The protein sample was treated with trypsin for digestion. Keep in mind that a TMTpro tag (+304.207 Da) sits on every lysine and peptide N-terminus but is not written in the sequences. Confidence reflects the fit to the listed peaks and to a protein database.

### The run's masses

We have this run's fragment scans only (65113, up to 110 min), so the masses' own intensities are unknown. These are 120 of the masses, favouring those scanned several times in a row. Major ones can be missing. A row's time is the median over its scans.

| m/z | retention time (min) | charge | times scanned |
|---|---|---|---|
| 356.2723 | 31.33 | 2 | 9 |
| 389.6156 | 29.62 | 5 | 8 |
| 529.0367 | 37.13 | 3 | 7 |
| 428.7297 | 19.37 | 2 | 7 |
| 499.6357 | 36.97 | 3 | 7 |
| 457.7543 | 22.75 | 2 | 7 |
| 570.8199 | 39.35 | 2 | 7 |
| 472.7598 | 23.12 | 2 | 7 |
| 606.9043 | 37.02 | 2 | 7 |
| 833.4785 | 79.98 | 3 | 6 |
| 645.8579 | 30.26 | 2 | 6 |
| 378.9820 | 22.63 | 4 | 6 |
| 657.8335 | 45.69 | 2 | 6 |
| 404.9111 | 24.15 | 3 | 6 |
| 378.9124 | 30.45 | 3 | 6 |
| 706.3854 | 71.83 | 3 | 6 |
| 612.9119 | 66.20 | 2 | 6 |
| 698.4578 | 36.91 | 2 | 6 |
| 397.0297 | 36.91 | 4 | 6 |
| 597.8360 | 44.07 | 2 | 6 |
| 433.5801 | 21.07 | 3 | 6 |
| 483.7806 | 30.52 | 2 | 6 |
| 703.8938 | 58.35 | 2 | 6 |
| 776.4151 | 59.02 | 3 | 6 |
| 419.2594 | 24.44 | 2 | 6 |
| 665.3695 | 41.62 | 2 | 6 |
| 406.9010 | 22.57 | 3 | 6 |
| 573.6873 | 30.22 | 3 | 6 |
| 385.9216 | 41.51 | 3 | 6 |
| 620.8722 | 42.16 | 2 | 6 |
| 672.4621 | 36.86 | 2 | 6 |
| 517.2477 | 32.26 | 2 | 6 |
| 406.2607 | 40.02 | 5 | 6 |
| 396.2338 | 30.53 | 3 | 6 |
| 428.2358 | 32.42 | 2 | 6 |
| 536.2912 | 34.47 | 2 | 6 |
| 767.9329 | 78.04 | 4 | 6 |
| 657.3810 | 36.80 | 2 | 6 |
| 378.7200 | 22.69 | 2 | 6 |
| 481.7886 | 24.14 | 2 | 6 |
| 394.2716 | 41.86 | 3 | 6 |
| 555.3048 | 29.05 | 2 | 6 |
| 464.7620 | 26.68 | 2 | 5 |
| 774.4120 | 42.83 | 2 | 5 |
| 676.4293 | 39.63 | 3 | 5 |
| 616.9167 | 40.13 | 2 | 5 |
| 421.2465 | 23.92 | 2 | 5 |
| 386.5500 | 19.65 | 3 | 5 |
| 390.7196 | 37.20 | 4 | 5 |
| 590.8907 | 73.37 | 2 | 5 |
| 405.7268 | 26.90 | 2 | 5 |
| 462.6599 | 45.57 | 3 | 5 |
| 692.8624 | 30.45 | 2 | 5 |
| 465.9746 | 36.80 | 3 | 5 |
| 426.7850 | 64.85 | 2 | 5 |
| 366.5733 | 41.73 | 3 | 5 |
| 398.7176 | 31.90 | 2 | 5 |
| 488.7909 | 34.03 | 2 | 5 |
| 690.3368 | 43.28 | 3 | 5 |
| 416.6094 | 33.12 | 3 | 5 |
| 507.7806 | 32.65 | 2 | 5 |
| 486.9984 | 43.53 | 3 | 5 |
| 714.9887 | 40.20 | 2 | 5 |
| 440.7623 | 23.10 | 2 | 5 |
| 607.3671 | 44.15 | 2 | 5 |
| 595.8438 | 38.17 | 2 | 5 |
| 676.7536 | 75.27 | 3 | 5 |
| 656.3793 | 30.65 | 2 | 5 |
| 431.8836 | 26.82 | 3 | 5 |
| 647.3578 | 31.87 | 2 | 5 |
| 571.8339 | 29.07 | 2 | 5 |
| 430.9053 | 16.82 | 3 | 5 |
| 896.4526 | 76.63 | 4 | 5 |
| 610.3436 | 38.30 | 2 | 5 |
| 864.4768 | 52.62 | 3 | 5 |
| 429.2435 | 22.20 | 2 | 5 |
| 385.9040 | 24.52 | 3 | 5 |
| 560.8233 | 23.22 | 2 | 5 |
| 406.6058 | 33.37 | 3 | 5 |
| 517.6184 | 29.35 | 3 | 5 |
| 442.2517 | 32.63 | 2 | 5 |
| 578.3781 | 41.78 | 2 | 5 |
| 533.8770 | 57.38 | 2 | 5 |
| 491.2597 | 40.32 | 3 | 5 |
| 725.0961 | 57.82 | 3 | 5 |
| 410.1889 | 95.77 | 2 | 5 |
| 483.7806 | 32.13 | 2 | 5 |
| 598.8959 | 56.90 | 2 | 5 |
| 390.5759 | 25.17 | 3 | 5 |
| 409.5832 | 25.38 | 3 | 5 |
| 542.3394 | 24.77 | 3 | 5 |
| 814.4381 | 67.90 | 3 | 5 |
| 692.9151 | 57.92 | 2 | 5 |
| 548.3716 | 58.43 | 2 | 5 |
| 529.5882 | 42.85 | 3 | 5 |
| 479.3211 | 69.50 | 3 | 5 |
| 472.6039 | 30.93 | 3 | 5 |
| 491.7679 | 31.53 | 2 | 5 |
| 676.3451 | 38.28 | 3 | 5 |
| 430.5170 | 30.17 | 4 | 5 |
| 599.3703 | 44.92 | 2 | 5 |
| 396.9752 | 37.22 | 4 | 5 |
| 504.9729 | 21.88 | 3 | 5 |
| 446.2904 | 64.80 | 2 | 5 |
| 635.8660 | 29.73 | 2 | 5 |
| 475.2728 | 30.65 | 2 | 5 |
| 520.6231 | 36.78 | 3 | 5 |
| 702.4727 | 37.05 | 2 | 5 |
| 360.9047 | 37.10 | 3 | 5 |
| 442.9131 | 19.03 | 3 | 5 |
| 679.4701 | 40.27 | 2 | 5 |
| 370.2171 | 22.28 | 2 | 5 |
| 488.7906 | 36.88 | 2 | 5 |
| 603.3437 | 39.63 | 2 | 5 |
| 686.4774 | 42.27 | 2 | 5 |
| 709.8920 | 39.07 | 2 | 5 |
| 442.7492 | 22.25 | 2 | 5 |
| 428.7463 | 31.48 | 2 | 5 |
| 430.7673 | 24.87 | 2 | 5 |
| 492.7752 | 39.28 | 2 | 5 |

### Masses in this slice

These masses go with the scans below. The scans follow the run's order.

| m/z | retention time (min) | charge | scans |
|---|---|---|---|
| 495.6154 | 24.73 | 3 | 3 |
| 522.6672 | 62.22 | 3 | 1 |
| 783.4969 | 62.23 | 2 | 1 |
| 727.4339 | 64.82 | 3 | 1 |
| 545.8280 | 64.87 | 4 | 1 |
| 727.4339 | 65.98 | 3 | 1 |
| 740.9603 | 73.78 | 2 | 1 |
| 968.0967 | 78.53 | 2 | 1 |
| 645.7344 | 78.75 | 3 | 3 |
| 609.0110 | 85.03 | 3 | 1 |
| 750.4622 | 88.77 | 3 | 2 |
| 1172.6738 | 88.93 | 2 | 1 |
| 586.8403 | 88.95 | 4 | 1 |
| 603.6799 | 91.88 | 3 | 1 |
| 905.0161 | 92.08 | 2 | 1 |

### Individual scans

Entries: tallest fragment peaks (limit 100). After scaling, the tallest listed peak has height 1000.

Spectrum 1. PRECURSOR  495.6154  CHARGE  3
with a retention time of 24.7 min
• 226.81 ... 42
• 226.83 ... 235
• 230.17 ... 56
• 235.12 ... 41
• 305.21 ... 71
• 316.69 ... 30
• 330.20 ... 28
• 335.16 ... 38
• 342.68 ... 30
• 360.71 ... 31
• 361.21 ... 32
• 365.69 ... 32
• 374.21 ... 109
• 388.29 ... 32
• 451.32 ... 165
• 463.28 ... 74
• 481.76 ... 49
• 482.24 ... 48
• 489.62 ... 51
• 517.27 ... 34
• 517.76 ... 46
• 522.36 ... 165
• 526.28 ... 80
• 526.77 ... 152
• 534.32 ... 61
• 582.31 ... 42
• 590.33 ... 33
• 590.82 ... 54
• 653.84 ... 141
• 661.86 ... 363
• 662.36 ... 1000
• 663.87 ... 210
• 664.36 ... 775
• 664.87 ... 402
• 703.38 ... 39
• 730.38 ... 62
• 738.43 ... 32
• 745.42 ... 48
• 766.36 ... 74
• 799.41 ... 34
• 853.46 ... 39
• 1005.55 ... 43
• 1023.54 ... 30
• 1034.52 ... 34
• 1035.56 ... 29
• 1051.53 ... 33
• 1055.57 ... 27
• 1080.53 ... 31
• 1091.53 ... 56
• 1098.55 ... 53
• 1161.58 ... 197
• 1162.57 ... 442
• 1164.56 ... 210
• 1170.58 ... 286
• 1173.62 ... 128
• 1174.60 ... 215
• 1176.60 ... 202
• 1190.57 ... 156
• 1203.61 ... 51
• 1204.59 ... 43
Assignments: 451.32: y1 +K; 522.36: y2 +A; 738.43: y4 +SE; 853.46: y5 +D; 316.69: b3^2 +NGR; 374.21: b4^2 +D; 482.24: b6^2 +SE; 1034.52: b7 +A; 517.76: b7^2; 361.21: y4-NH3^2; 730.38: b4-NH3; 365.69: b4-NH3^2; 489.62: prec-H2O^3; 305.21: intact tag
Putative peptide: NGRDSEAK [strong, 90%]

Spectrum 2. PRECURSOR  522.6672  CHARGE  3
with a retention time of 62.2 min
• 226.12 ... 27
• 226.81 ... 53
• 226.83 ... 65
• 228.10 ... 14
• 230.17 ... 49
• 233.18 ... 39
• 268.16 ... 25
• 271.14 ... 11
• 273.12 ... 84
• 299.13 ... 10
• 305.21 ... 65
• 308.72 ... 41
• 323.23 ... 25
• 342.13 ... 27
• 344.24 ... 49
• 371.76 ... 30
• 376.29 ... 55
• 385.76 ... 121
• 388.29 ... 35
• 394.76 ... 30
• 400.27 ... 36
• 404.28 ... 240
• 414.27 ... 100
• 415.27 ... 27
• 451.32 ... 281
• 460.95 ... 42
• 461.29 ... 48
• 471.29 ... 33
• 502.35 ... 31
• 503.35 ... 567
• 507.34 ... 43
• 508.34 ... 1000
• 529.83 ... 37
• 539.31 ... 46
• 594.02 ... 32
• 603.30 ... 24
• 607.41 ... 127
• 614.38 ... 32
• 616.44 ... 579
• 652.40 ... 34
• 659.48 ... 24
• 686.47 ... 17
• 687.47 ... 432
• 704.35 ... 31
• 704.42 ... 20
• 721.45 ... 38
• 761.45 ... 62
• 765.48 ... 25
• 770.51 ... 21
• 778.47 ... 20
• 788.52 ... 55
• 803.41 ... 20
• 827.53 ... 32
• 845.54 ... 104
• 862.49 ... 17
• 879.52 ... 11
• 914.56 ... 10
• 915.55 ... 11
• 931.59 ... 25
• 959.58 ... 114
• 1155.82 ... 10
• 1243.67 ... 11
Assignments: 451.32: y1 +K; 508.34: y2 +G; 607.41: y3 +V; 721.45: y4 +N; 778.47: y5 +G; 879.52: y6 +T; 404.28: b1 +V; 503.35: b2 +V; 616.44: b3 +L; 687.47: b4 +A; 788.52: b5 +T; 845.54: b6 +G; 959.58: b7 +N; 704.42: y4-NH3; 761.45: y5-NH3; 862.49: y6-NH3; 770.51: b5-H2O; 827.53: b6-H2O; 376.29: a1; 659.48: a4; 931.59: a7; 271.14: GNV internal; 273.12: TGN internal; 305.21: intact tag
Putative peptide: VVLATGNVGK [very strong, 99%]
Probably mixed in: SFIIVTHYQR, 3+, precursor 523.30. Ions: 539.31: b2; 603.30: y4; 652.40: b3; 704.35: y5; 765.48: b4; 803.41: y6

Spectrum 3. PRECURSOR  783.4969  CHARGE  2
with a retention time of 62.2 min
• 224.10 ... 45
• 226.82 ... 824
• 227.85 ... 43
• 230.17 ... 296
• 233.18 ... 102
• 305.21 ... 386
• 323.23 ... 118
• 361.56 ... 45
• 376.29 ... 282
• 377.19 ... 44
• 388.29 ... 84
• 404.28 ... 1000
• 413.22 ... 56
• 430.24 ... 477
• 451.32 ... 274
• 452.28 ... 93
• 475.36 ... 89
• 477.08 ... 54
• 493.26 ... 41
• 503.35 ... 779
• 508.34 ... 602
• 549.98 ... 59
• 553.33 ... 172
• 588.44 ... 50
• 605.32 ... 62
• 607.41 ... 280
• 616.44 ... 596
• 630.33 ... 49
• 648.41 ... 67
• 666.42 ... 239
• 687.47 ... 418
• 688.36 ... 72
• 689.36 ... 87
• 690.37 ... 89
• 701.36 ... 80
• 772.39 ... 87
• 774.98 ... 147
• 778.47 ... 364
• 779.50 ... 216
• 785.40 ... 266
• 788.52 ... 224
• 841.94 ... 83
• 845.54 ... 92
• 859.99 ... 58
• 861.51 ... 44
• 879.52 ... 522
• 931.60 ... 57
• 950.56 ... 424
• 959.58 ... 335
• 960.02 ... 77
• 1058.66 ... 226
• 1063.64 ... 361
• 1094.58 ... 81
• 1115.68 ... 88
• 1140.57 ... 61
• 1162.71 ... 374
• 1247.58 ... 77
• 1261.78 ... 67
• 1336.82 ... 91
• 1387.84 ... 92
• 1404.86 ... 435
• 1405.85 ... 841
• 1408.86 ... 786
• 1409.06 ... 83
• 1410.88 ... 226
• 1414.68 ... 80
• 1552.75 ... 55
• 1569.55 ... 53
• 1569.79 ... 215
The same neutral mass as scan 2, at another charge and at about the same time. Shared peaks include scan 2's b5, b6, b7, y1, y2, y3, y5 and y6.
Assignments: 451.32: y1 +K; 508.34: y2 +G; 607.41: y3 +V; 778.47: y5 +GN; 879.52: y6 +T; 950.56: y7 +A; 1063.64: y8 +L; 1162.71: y9 +V; 404.28: b1 +V; 503.35: b2 +V; 616.44: b3 +L; 687.47: b4 +A; 788.52: b5 +T; 845.54: b6 +G; 959.58: b7 +N; 1058.66: b8 +V; 1115.68: b9 +G; 861.51: y6-H2O; 376.29: a1; 475.36: a2; 588.44: a3; 931.60: a7; 774.98: prec-NH3^2; 305.21: intact tag
Putative peptide: VVLATGNVGK [very strong, 99%]

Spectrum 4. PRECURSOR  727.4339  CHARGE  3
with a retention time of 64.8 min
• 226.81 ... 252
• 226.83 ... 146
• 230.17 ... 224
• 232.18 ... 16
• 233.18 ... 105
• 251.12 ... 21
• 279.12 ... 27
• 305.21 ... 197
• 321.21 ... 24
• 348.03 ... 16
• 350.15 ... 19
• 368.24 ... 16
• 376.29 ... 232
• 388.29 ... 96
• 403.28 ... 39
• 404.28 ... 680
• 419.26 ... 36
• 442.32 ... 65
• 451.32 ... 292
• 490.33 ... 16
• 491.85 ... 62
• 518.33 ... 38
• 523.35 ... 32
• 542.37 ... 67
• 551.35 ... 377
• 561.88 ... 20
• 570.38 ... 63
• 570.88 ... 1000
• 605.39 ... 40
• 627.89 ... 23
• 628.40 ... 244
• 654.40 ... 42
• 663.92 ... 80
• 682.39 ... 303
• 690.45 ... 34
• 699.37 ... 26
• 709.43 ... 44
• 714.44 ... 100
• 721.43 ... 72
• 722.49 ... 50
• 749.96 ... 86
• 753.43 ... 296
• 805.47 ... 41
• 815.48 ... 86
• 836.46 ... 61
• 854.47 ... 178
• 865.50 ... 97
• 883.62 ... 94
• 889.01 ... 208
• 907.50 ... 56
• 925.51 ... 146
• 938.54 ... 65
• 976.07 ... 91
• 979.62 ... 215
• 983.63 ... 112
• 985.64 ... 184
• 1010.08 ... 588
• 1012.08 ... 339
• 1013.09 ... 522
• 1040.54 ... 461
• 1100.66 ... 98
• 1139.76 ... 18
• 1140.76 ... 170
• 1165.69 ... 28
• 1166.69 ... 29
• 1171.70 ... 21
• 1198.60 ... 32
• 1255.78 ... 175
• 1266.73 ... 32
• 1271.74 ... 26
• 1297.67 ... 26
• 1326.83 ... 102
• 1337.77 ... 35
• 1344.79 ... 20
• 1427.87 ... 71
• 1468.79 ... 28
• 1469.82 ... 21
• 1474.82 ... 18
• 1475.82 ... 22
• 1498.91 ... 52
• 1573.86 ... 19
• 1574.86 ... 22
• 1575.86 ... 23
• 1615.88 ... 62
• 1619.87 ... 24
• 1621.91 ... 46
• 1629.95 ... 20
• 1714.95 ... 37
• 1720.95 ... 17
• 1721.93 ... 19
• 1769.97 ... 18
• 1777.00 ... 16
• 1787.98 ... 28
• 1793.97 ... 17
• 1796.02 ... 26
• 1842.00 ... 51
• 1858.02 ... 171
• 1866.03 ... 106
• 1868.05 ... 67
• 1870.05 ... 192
Assignments: 451.32: y1 +K; 883.62: y2 +K; 442.32: y2^2; 491.85: y3^2 +V; 542.37: y4^2 +T; 1140.76: y5 +G; 570.88: y5^2; 1255.78: y6 +N[+0.9840]; 628.40: y6^2; 1326.83: y7 +A; 663.92: y7^2; 1427.87: y8 +T; 714.44: y8^2; 1498.91: y9 +A; 749.96: y9^2; 1629.95: y10 +M; 815.48: y10^2; 1777.00: y11 +F; 889.01: y11^2; 404.28: b1 +V; 551.35: b2 +F; 682.39: b3 +M; 753.43: b4 +A; 854.47: b5 +T; 925.51: b6 +A; 1040.54: b7 +N[+0.9840]; 1198.60: b9 +GT; 1297.67: b10 +V; 865.50: b11^2 +K; 561.88: y5-H2O^2; 836.46: b5-H2O; 907.50: b6-H2O; 376.29: a1; 523.35: a2; 654.40: a3; 721.43: prec-H2O^3; 251.12: FM-CO internal; 279.12: FM internal; 350.15: FMA internal; 690.45: GTVK internal; 305.21: intact tag
Putative peptide: VFMATAN[+0.9840]GTVKK [very strong, 99%]

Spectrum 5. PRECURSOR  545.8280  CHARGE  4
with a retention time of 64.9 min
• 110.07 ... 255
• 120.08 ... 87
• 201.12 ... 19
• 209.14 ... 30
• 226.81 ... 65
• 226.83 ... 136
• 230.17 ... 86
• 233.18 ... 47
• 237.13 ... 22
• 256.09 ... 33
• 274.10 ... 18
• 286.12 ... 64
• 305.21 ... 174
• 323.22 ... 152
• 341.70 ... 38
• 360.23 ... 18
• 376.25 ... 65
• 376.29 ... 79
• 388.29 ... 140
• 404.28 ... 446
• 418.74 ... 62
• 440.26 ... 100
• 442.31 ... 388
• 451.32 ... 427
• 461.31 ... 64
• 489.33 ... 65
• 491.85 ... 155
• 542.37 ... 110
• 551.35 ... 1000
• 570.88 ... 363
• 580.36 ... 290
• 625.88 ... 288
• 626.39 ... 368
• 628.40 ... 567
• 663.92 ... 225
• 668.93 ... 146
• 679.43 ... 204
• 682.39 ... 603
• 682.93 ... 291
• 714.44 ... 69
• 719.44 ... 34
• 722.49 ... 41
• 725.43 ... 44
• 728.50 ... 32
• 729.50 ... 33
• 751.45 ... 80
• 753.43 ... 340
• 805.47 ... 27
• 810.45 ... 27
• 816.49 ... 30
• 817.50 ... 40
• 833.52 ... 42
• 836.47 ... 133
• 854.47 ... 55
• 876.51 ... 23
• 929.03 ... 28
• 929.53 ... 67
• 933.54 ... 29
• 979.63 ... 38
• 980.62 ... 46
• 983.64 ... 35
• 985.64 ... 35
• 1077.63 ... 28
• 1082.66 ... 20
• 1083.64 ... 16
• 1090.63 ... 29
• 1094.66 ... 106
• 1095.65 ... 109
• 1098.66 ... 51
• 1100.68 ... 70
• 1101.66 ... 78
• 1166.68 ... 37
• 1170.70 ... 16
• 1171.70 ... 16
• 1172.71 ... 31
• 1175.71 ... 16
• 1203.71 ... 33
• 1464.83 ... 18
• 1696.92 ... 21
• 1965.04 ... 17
The same neutral mass as scan 4, at another charge and at about the same time. The peaks in common include that scan's y1, y2^2, y3^2, y4^2, y5^2, y6^2, y7^2 and y8^2.
Assignments: 451.32: y1 +K; 442.31: y2^2 +K; 491.85: y3^2 +V; 542.37: y4^2 +T; 570.88: y5^2 +G; 628.40: y6^2 +N[+0.9840]; 663.92: y7^2 +A; 714.44: y8^2 +T; 404.28: b1 +V; 551.35: b2 +F; 682.39: b3 +M; 753.43: b4 +A; 854.47: b5 +T; 836.47: b5-H2O; 376.29: a1; 725.43: a4; 201.12: TV internal; 256.09: N[+0.9840]GT-H2O internal; 274.10: N[+0.9840]GT internal; 120.08: F immonium; 305.21: intact tag
Putative peptide: VFMATAN[+0.9840]GTVKK [very strong, 99%]

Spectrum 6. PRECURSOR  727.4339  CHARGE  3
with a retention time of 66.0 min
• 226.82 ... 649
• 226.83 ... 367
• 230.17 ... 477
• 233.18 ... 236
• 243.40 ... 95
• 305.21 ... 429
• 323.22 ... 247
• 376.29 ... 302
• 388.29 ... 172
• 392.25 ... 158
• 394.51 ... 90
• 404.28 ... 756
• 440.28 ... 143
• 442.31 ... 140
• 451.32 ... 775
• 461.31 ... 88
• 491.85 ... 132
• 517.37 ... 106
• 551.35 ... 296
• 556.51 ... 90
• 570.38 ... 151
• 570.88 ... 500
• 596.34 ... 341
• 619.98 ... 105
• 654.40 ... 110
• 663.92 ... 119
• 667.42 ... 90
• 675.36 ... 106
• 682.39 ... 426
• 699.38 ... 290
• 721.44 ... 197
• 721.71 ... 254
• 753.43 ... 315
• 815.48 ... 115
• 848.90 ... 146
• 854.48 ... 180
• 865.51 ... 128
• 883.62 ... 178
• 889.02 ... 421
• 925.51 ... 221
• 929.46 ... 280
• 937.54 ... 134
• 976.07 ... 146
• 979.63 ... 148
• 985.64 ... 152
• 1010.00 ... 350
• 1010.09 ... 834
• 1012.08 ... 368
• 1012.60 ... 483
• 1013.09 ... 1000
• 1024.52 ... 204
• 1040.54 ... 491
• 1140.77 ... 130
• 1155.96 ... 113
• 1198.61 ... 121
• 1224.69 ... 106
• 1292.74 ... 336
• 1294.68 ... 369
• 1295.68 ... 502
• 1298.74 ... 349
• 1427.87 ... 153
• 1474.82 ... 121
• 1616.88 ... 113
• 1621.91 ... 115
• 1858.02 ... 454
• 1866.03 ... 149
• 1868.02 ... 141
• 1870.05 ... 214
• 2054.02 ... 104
The same precursor as scan 4. Recurring here: that scan's y2^2, y3^2, y5, y5^2, y7^2, y8, y10^2 and y11^2.
Assignments: 451.32: y1 +K; 883.62: y2 +K; 442.31: y2^2; 491.85: y3^2 +V; 1140.77: y5 +GT; 570.88: y5^2; 663.92: y7^2 +AN[+0.9840]; 1427.87: y8 +T; 815.48: y10^2 +MA; 889.02: y11^2 +F; 404.28: b1 +V; 551.35: b2 +F; 682.39: b3 +M; 753.43: b4 +A; 854.48: b5 +T; 925.51: b6 +A; 1040.54: b7 +N[+0.9840]; 1198.61: b9 +GT; 865.51: b11^2 +VK; 376.29: a1; 654.40: a3; 721.44: prec-H2O^3; 305.21: intact tag
Putative peptide: VFMATAN[+0.9840]GTVKK [very strong, 99%]

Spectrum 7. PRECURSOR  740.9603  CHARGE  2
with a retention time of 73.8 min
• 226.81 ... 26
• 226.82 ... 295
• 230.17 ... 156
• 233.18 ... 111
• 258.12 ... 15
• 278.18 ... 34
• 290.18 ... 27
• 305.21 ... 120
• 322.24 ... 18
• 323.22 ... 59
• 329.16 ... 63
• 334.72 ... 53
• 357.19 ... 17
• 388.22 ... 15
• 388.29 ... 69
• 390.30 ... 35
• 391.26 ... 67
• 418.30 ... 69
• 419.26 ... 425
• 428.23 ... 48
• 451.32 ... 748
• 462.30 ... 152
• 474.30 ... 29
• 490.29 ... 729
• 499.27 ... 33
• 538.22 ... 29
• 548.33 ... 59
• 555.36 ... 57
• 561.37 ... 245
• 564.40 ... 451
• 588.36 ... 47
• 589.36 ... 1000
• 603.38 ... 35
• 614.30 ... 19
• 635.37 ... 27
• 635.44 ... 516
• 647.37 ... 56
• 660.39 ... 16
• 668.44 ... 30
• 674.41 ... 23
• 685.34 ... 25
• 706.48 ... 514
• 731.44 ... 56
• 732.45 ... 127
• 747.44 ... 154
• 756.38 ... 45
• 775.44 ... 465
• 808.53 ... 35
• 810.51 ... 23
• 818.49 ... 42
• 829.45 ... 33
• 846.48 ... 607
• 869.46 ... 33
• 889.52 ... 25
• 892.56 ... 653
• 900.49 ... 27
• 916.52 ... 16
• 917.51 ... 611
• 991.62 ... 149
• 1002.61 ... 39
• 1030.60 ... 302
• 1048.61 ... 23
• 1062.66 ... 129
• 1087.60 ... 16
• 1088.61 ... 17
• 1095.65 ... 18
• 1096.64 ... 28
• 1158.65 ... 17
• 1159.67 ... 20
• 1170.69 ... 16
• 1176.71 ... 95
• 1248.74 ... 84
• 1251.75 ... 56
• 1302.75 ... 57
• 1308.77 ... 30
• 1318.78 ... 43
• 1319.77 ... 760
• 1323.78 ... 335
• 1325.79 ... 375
Assignments: 451.32: y1 +K; 564.40: y2 +I; 635.44: y3 +A; 706.48: y4 +A; 892.56: y5 +W; 991.62: y6 +V; 1062.66: y7 +A; 419.26: b1 +N; 490.29: b2 +A; 589.36: b3 +V; 775.44: b4 +W; 846.48: b5 +A; 917.51: b6 +A; 1030.60: b7 +I; 829.45: b5-NH3; 900.49: b6-NH3; 391.26: a1; 462.30: a2; 561.37: a3; 747.44: a4; 818.49: a5; 889.52: a6; 1002.61: a7; 732.45: prec-NH3^2; 258.12: WA internal; 329.16: WAA internal; 357.19: AVW internal; 428.23: AVWA internal; 305.21: intact tag
Putative peptide: NAVWAAIK [very strong, 99%]

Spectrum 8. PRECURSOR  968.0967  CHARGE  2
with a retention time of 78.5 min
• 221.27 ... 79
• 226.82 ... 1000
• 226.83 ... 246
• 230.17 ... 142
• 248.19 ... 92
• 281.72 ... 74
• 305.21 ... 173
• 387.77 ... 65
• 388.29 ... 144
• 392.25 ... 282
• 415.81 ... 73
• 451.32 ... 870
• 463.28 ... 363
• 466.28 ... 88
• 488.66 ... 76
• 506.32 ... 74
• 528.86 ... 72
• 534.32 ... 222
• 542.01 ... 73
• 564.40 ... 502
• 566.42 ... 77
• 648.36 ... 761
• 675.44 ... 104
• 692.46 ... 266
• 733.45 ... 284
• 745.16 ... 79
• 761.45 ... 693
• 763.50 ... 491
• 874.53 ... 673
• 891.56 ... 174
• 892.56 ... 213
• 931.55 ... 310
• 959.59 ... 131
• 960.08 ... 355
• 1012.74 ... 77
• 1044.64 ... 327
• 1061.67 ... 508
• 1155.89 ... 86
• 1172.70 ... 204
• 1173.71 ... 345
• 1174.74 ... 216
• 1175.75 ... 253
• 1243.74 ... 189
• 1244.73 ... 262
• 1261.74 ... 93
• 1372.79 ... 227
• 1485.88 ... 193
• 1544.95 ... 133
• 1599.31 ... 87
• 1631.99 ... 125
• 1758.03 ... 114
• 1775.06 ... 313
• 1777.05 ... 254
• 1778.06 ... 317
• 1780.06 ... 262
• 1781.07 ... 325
Assignments: 451.32: y1 +K; 564.40: y2 +I; 692.46: y3 +Q; 763.50: y4 +A; 891.56: y5 +Q; 1061.67: y7 +GL; 1174.74: y8 +L; 392.25: b1 +S; 463.28: b2 +A; 534.32: b3 +A; 648.36: b4 +N; 761.45: b5 +I; 874.53: b6 +L; 931.55: b7 +G; 1044.64: b8 +L; 1172.70: b9 +Q; 1243.74: b10 +A; 675.44: y3-NH3; 506.32: a3; 733.45: a5; 959.59: prec-NH3^2; 305.21: intact tag; 1175.75: y8 isotope; 1244.73: b10 isotope
Putative peptide: SAANILGLQAQIK [very strong, 99%]

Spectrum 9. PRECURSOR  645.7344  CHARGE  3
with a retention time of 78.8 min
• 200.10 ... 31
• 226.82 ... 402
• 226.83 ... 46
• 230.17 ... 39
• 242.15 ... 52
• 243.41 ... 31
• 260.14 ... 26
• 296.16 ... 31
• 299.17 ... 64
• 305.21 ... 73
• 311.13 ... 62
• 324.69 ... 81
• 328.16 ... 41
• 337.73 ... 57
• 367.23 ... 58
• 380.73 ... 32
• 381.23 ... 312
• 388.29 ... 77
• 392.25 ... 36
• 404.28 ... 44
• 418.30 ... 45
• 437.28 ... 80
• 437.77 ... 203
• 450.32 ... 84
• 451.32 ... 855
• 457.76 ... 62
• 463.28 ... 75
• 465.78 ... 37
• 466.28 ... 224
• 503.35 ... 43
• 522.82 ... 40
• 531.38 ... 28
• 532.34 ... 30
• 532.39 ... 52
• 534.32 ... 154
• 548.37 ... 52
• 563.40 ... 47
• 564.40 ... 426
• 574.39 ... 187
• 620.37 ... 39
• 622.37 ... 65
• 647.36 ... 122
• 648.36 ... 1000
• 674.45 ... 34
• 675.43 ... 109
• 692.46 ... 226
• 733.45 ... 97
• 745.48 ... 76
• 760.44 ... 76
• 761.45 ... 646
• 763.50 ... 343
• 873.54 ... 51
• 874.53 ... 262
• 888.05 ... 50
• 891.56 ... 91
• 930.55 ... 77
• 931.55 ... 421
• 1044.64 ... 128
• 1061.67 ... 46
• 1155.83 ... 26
The same neutral mass as scan 8, in a different charge state and at about the same time. The peaks in common include that scan's b7, b8, y1, y2, y3, y4, y5 and y7.
Assignments: 451.32: y1 +K; 564.40: y2 +I; 692.46: y3 +Q; 763.50: y4 +A; 891.56: y5 +Q; 1061.67: y7 +GL; 392.25: b1 +S; 463.28: b2 +A; 534.32: b3 +A; 648.36: b4 +N; 761.45: b5 +I; 874.53: b6 +L; 931.55: b7 +G; 1044.64: b8 +L; 674.45: y3-H2O; 675.43: y3-NH3; 437.77: y5-NH3^2; 522.82: y7-NH3^2; 620.37: a4; 733.45: a5; 200.10: QA internal; 242.15: LQ internal; 299.17: ANI internal; 328.16: QAQ internal; 305.21: intact tag
Putative peptide: SAANILGLQAQIK [very strong, 99%]

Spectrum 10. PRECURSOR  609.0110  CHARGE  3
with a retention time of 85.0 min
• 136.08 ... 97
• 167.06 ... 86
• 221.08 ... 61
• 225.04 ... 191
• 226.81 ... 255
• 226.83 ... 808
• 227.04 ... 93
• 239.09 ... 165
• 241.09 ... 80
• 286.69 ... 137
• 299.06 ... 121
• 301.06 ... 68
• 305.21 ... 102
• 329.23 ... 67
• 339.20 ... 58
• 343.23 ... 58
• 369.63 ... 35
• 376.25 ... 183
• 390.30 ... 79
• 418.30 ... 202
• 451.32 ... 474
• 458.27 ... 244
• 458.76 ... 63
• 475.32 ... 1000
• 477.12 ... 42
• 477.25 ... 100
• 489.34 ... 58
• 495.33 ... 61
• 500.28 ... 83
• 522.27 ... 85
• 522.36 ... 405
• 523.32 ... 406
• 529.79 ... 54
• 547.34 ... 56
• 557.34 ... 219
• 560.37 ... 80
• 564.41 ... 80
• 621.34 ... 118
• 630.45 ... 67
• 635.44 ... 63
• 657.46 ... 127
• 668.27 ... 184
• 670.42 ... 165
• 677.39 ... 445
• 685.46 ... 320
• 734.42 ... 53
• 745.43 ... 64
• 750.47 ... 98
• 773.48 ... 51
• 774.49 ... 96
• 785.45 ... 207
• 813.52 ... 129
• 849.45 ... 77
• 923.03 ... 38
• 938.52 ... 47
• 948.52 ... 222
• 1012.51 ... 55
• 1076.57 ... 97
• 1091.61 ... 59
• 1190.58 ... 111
Assignments: 522.27: y4; 621.34: y5 +V; 734.42: y6 +L; 849.45: y7 +D; 1012.51: y8 +Y; 418.30: b1 +L; 475.32: b2 +G; 685.46: b4 +PI; 813.52: b5 +Q; 1091.61: b7 +YD; 458.27: y4-CH4SO; 557.34: y5-CH4SO; 670.42: y6-CH4SO; 785.45: y7-CH4SO; 948.52: y8-CH4SO; 1076.57: y9-CH4SO; 390.30: a1; 657.46: a4; 339.20: PIQ internal; 136.08: Y immonium; 305.21: intact tag
Putative peptide: LGPIQYDLVSLM[+15.9949]R [very strong, 99%]

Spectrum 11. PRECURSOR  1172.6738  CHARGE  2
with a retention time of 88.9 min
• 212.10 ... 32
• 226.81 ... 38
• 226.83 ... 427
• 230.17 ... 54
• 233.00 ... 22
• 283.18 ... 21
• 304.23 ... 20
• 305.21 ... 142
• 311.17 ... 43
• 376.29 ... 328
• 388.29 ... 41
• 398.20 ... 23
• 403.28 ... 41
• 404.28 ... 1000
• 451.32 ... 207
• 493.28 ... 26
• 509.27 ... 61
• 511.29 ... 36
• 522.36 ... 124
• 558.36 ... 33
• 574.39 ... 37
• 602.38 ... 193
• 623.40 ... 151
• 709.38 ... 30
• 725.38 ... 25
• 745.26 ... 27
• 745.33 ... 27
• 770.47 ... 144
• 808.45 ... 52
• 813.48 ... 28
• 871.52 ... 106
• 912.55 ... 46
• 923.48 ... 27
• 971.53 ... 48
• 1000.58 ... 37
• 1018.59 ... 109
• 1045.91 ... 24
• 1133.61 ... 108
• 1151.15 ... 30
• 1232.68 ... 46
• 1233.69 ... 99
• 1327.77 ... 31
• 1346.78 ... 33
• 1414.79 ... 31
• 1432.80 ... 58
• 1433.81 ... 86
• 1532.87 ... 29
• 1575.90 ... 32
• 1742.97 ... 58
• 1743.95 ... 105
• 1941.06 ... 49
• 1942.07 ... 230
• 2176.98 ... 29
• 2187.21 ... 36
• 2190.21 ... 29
Assignments: 451.32: y1 +K; 522.36: y2 +A; 623.40: y3 +T; 770.47: y4 +F; 871.52: y5 +T; 1018.59: y6 +F; 1133.61: y7 +D; 1232.68: y8 +V; 1432.80: y10 +SL; 1742.97: y13 +PNV; 1941.06: y15 +PT; 404.28: b1 +V; 602.38: b3 +PT; 813.48: b5 +PN; 912.55: b6 +V; 1000.58: y6-H2O; 1327.77: y9-H2O; 1414.79: y10-H2O; 376.29: a1; 574.39: a3; 212.10: PN internal; 311.17: PNV internal; 398.20: PNVS internal; 509.27: PTPNV internal; 511.29: PNVSL internal; 305.21: intact tag; 1433.81: y10 isotope
Putative peptide: VPTPNVSLVDFTFTAK [very strong, 99%]

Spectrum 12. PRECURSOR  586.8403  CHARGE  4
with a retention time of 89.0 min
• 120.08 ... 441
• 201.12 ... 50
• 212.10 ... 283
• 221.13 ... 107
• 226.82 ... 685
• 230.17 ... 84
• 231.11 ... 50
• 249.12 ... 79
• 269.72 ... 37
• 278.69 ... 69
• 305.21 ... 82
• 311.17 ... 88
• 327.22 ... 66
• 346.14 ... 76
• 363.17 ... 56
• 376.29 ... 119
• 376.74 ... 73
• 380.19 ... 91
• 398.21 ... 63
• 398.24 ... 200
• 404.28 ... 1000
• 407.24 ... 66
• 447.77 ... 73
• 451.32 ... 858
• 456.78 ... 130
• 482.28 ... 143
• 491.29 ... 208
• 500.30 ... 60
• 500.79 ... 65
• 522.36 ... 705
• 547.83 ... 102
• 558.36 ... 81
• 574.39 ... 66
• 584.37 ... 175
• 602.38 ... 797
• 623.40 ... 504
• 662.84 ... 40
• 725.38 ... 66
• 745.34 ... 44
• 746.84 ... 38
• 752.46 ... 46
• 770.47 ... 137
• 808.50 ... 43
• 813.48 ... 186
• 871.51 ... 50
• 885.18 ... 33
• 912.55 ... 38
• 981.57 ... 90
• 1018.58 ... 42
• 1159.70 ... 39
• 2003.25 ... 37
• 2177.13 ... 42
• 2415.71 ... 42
The same neutral mass as scan 11, in a different charge state and at about the same time. The peaks in common include scan 11's b3, b5, b6, y1, y2, y3, y4 and y6.
Assignments: 451.32: y1 +K; 522.36: y2 +A; 623.40: y3 +T; 770.47: y4 +F; 1018.58: y6 +FT; 404.28: b1 +V; 602.38: b3 +PT; 813.48: b5 +PN; 912.55: b6 +V; 752.46: y4-H2O; 376.74: y4-H2O^2; 500.79: y6-H2O^2; 584.37: b3-H2O; 981.57: b7-H2O; 376.29: a1; 574.39: a3; 201.12: SL internal; 212.10: PN internal; 221.13: FT-CO internal; 231.11: FT-H2O internal; 249.12: FT internal; 311.17: PNV internal; 120.08: F immonium; 305.21: intact tag
Putative peptide: VPTPNVSLVDFTFTAK [very strong, 99%]

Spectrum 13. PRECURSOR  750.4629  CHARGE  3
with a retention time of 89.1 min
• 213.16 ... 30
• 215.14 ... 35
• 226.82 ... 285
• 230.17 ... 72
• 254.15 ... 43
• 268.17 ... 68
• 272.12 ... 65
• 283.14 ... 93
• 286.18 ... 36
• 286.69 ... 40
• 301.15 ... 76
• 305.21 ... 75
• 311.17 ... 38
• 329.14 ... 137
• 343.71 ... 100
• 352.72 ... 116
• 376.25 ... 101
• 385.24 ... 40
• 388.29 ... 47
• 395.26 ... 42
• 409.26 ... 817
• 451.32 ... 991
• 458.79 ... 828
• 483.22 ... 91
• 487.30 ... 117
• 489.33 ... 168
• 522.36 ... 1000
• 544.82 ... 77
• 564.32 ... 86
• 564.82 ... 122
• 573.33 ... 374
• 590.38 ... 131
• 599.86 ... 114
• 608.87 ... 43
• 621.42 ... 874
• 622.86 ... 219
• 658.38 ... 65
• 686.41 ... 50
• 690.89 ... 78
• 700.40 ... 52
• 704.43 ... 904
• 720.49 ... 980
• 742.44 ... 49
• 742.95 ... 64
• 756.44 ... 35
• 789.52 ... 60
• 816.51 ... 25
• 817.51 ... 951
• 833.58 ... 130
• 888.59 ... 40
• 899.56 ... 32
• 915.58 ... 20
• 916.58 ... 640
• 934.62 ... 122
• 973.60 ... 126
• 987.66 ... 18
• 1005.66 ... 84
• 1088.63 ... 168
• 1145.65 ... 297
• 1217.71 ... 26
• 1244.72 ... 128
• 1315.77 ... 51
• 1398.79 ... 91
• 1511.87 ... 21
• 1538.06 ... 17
Assignments: 451.32: y1 +K; 522.36: y2 +A; 621.42: y3 +V; 720.49: y4 +V; 833.58: y5 +I; 934.62: y6 +T; 1005.66: y7 +A; 376.25: b1 +A; 489.33: b2 +L; 590.38: b3 +T; 704.43: b4 +N; 817.51: b5 +L; 916.58: b6 +V; 973.60: b7 +G; 1088.63: b8 +N[+0.9840]; 1145.65: b9 +G; 1244.72: b10 +V; 987.66: y7-H2O; 686.41: b4-H2O; 899.56: b6-NH3; 1398.79: b12-H2O; 1511.87: b13-H2O; 789.52: a5; 888.59: a6; 213.16: LV internal; 215.14: LT internal; 268.17: ATI-H2O internal; 272.12: VGN[+0.9840] internal; 286.18: ATI internal; 329.14: VGN[+0.9840]G internal; 385.24: VATI internal; 305.21: intact tag
Putative peptide: ALTNLVGN[+0.9840]GVATIVVAK [very strong, 99%]

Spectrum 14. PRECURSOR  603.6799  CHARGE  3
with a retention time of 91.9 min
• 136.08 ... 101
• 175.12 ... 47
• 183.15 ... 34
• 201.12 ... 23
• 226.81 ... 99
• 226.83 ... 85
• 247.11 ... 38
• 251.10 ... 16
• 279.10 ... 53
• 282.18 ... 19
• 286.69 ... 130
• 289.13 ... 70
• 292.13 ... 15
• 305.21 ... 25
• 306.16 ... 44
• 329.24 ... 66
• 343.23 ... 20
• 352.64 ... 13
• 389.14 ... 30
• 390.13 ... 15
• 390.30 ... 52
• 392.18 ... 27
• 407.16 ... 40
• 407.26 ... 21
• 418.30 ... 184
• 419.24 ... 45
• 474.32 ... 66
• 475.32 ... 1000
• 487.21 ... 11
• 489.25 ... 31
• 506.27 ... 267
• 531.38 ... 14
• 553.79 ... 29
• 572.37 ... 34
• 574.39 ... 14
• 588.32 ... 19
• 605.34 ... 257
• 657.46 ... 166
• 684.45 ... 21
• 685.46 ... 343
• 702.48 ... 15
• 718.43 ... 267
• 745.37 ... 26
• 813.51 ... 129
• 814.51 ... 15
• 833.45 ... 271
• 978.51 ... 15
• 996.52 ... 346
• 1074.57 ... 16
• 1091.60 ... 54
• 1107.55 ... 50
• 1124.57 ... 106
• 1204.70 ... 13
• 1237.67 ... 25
Relative to scan 10, this peptide measures about 15.99 Da lighter. The peaks in common include scan 10's b1, b2, b4, b5 and b7. Shifted by that mass: scan 10's y4 to 506.27, y5 to 605.34, y6 to 718.43, y7 to 833.45, y8 to 996.52.
Assignments: 175.12: y1 +R; 306.16: y2 +M; 419.24: y3 +L; 506.27: y4 +S; 605.34: y5 +V; 718.43: y6 +L; 833.45: y7 +D; 996.52: y8 +Y; 1124.57: y9 +Q; 418.30: b1 +L; 475.32: b2 +G; 572.37: b3 +P; 685.46: b4 +I; 813.51: b5 +Q; 1091.60: b7 +YD; 289.13: y2-NH3; 489.25: y4-NH3; 588.32: y5-NH3; 978.51: y8-H2O; 1107.55: y9-NH3; 553.79: y9-H2O^2; 1074.57: b7-NH3; 390.30: a1; 657.46: a4; 201.12: SL internal; 251.10: YD-CO internal; 279.10: YD internal; 292.13: QY internal; 392.18: YDL internal; 407.16: QYD internal; 136.08: Y immonium; 305.21: intact tag
Putative peptide: LGPIQYDLVSLMR [very strong, 99%]

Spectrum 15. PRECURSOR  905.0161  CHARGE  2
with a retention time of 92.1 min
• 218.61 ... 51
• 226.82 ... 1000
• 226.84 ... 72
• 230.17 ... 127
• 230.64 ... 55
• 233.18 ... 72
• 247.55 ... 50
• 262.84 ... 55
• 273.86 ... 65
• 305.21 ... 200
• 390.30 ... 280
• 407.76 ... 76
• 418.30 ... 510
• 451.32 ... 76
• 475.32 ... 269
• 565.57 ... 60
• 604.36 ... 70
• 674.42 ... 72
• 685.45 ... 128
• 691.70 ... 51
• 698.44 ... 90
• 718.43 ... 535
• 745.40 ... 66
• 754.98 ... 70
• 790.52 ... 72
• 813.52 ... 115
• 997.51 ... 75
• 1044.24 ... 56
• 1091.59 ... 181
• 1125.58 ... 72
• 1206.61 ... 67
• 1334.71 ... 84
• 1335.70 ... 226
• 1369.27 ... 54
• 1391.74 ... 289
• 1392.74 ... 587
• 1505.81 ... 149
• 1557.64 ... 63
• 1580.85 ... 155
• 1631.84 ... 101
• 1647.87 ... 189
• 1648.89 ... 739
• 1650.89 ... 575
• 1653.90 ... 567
The same neutral mass as scan 14, at another charge and at about the same time. Shared peaks include scan 14's b1, b2, b4, b5 and y6.
Assignments: 718.43: y6; 1334.71: y11; 1391.74: y12 +G; 418.30: b1 +L; 475.32: b2 +G; 685.45: b4 +PI; 813.52: b5 +Q; 390.30: a1; 305.21: intact tag
Putative peptide: LGPIQYDLVSLMR [strong, 90%]

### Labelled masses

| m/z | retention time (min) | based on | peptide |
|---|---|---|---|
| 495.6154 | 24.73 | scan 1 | NGRDSEAK |
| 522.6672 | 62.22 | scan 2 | VVLATGNVGK |
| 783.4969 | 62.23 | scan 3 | VVLATGNVGK |
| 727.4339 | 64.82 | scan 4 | VFMATAN[+0.9840]GTVKK |
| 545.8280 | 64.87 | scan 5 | VFMATAN[+0.9840]GTVKK |
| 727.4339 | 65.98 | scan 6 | VFMATAN[+0.9840]GTVKK |
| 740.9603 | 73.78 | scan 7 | NAVWAAIK |
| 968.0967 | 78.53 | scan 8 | SAANILGLQAQIK |
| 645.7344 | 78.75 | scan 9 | SAANILGLQAQIK |
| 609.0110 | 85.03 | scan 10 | LGPIQYDLVSLM[+15.9949]R |
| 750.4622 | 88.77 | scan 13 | ALTNLVGN[+0.9840]GVATIVVAK |
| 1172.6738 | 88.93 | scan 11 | VPTPNVSLVDFTFTAK |
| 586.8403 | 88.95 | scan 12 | VPTPNVSLVDFTFTAK |
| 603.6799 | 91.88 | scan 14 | LGPIQYDLVSLMR |
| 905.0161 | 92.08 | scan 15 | LGPIQYDLVSLMR |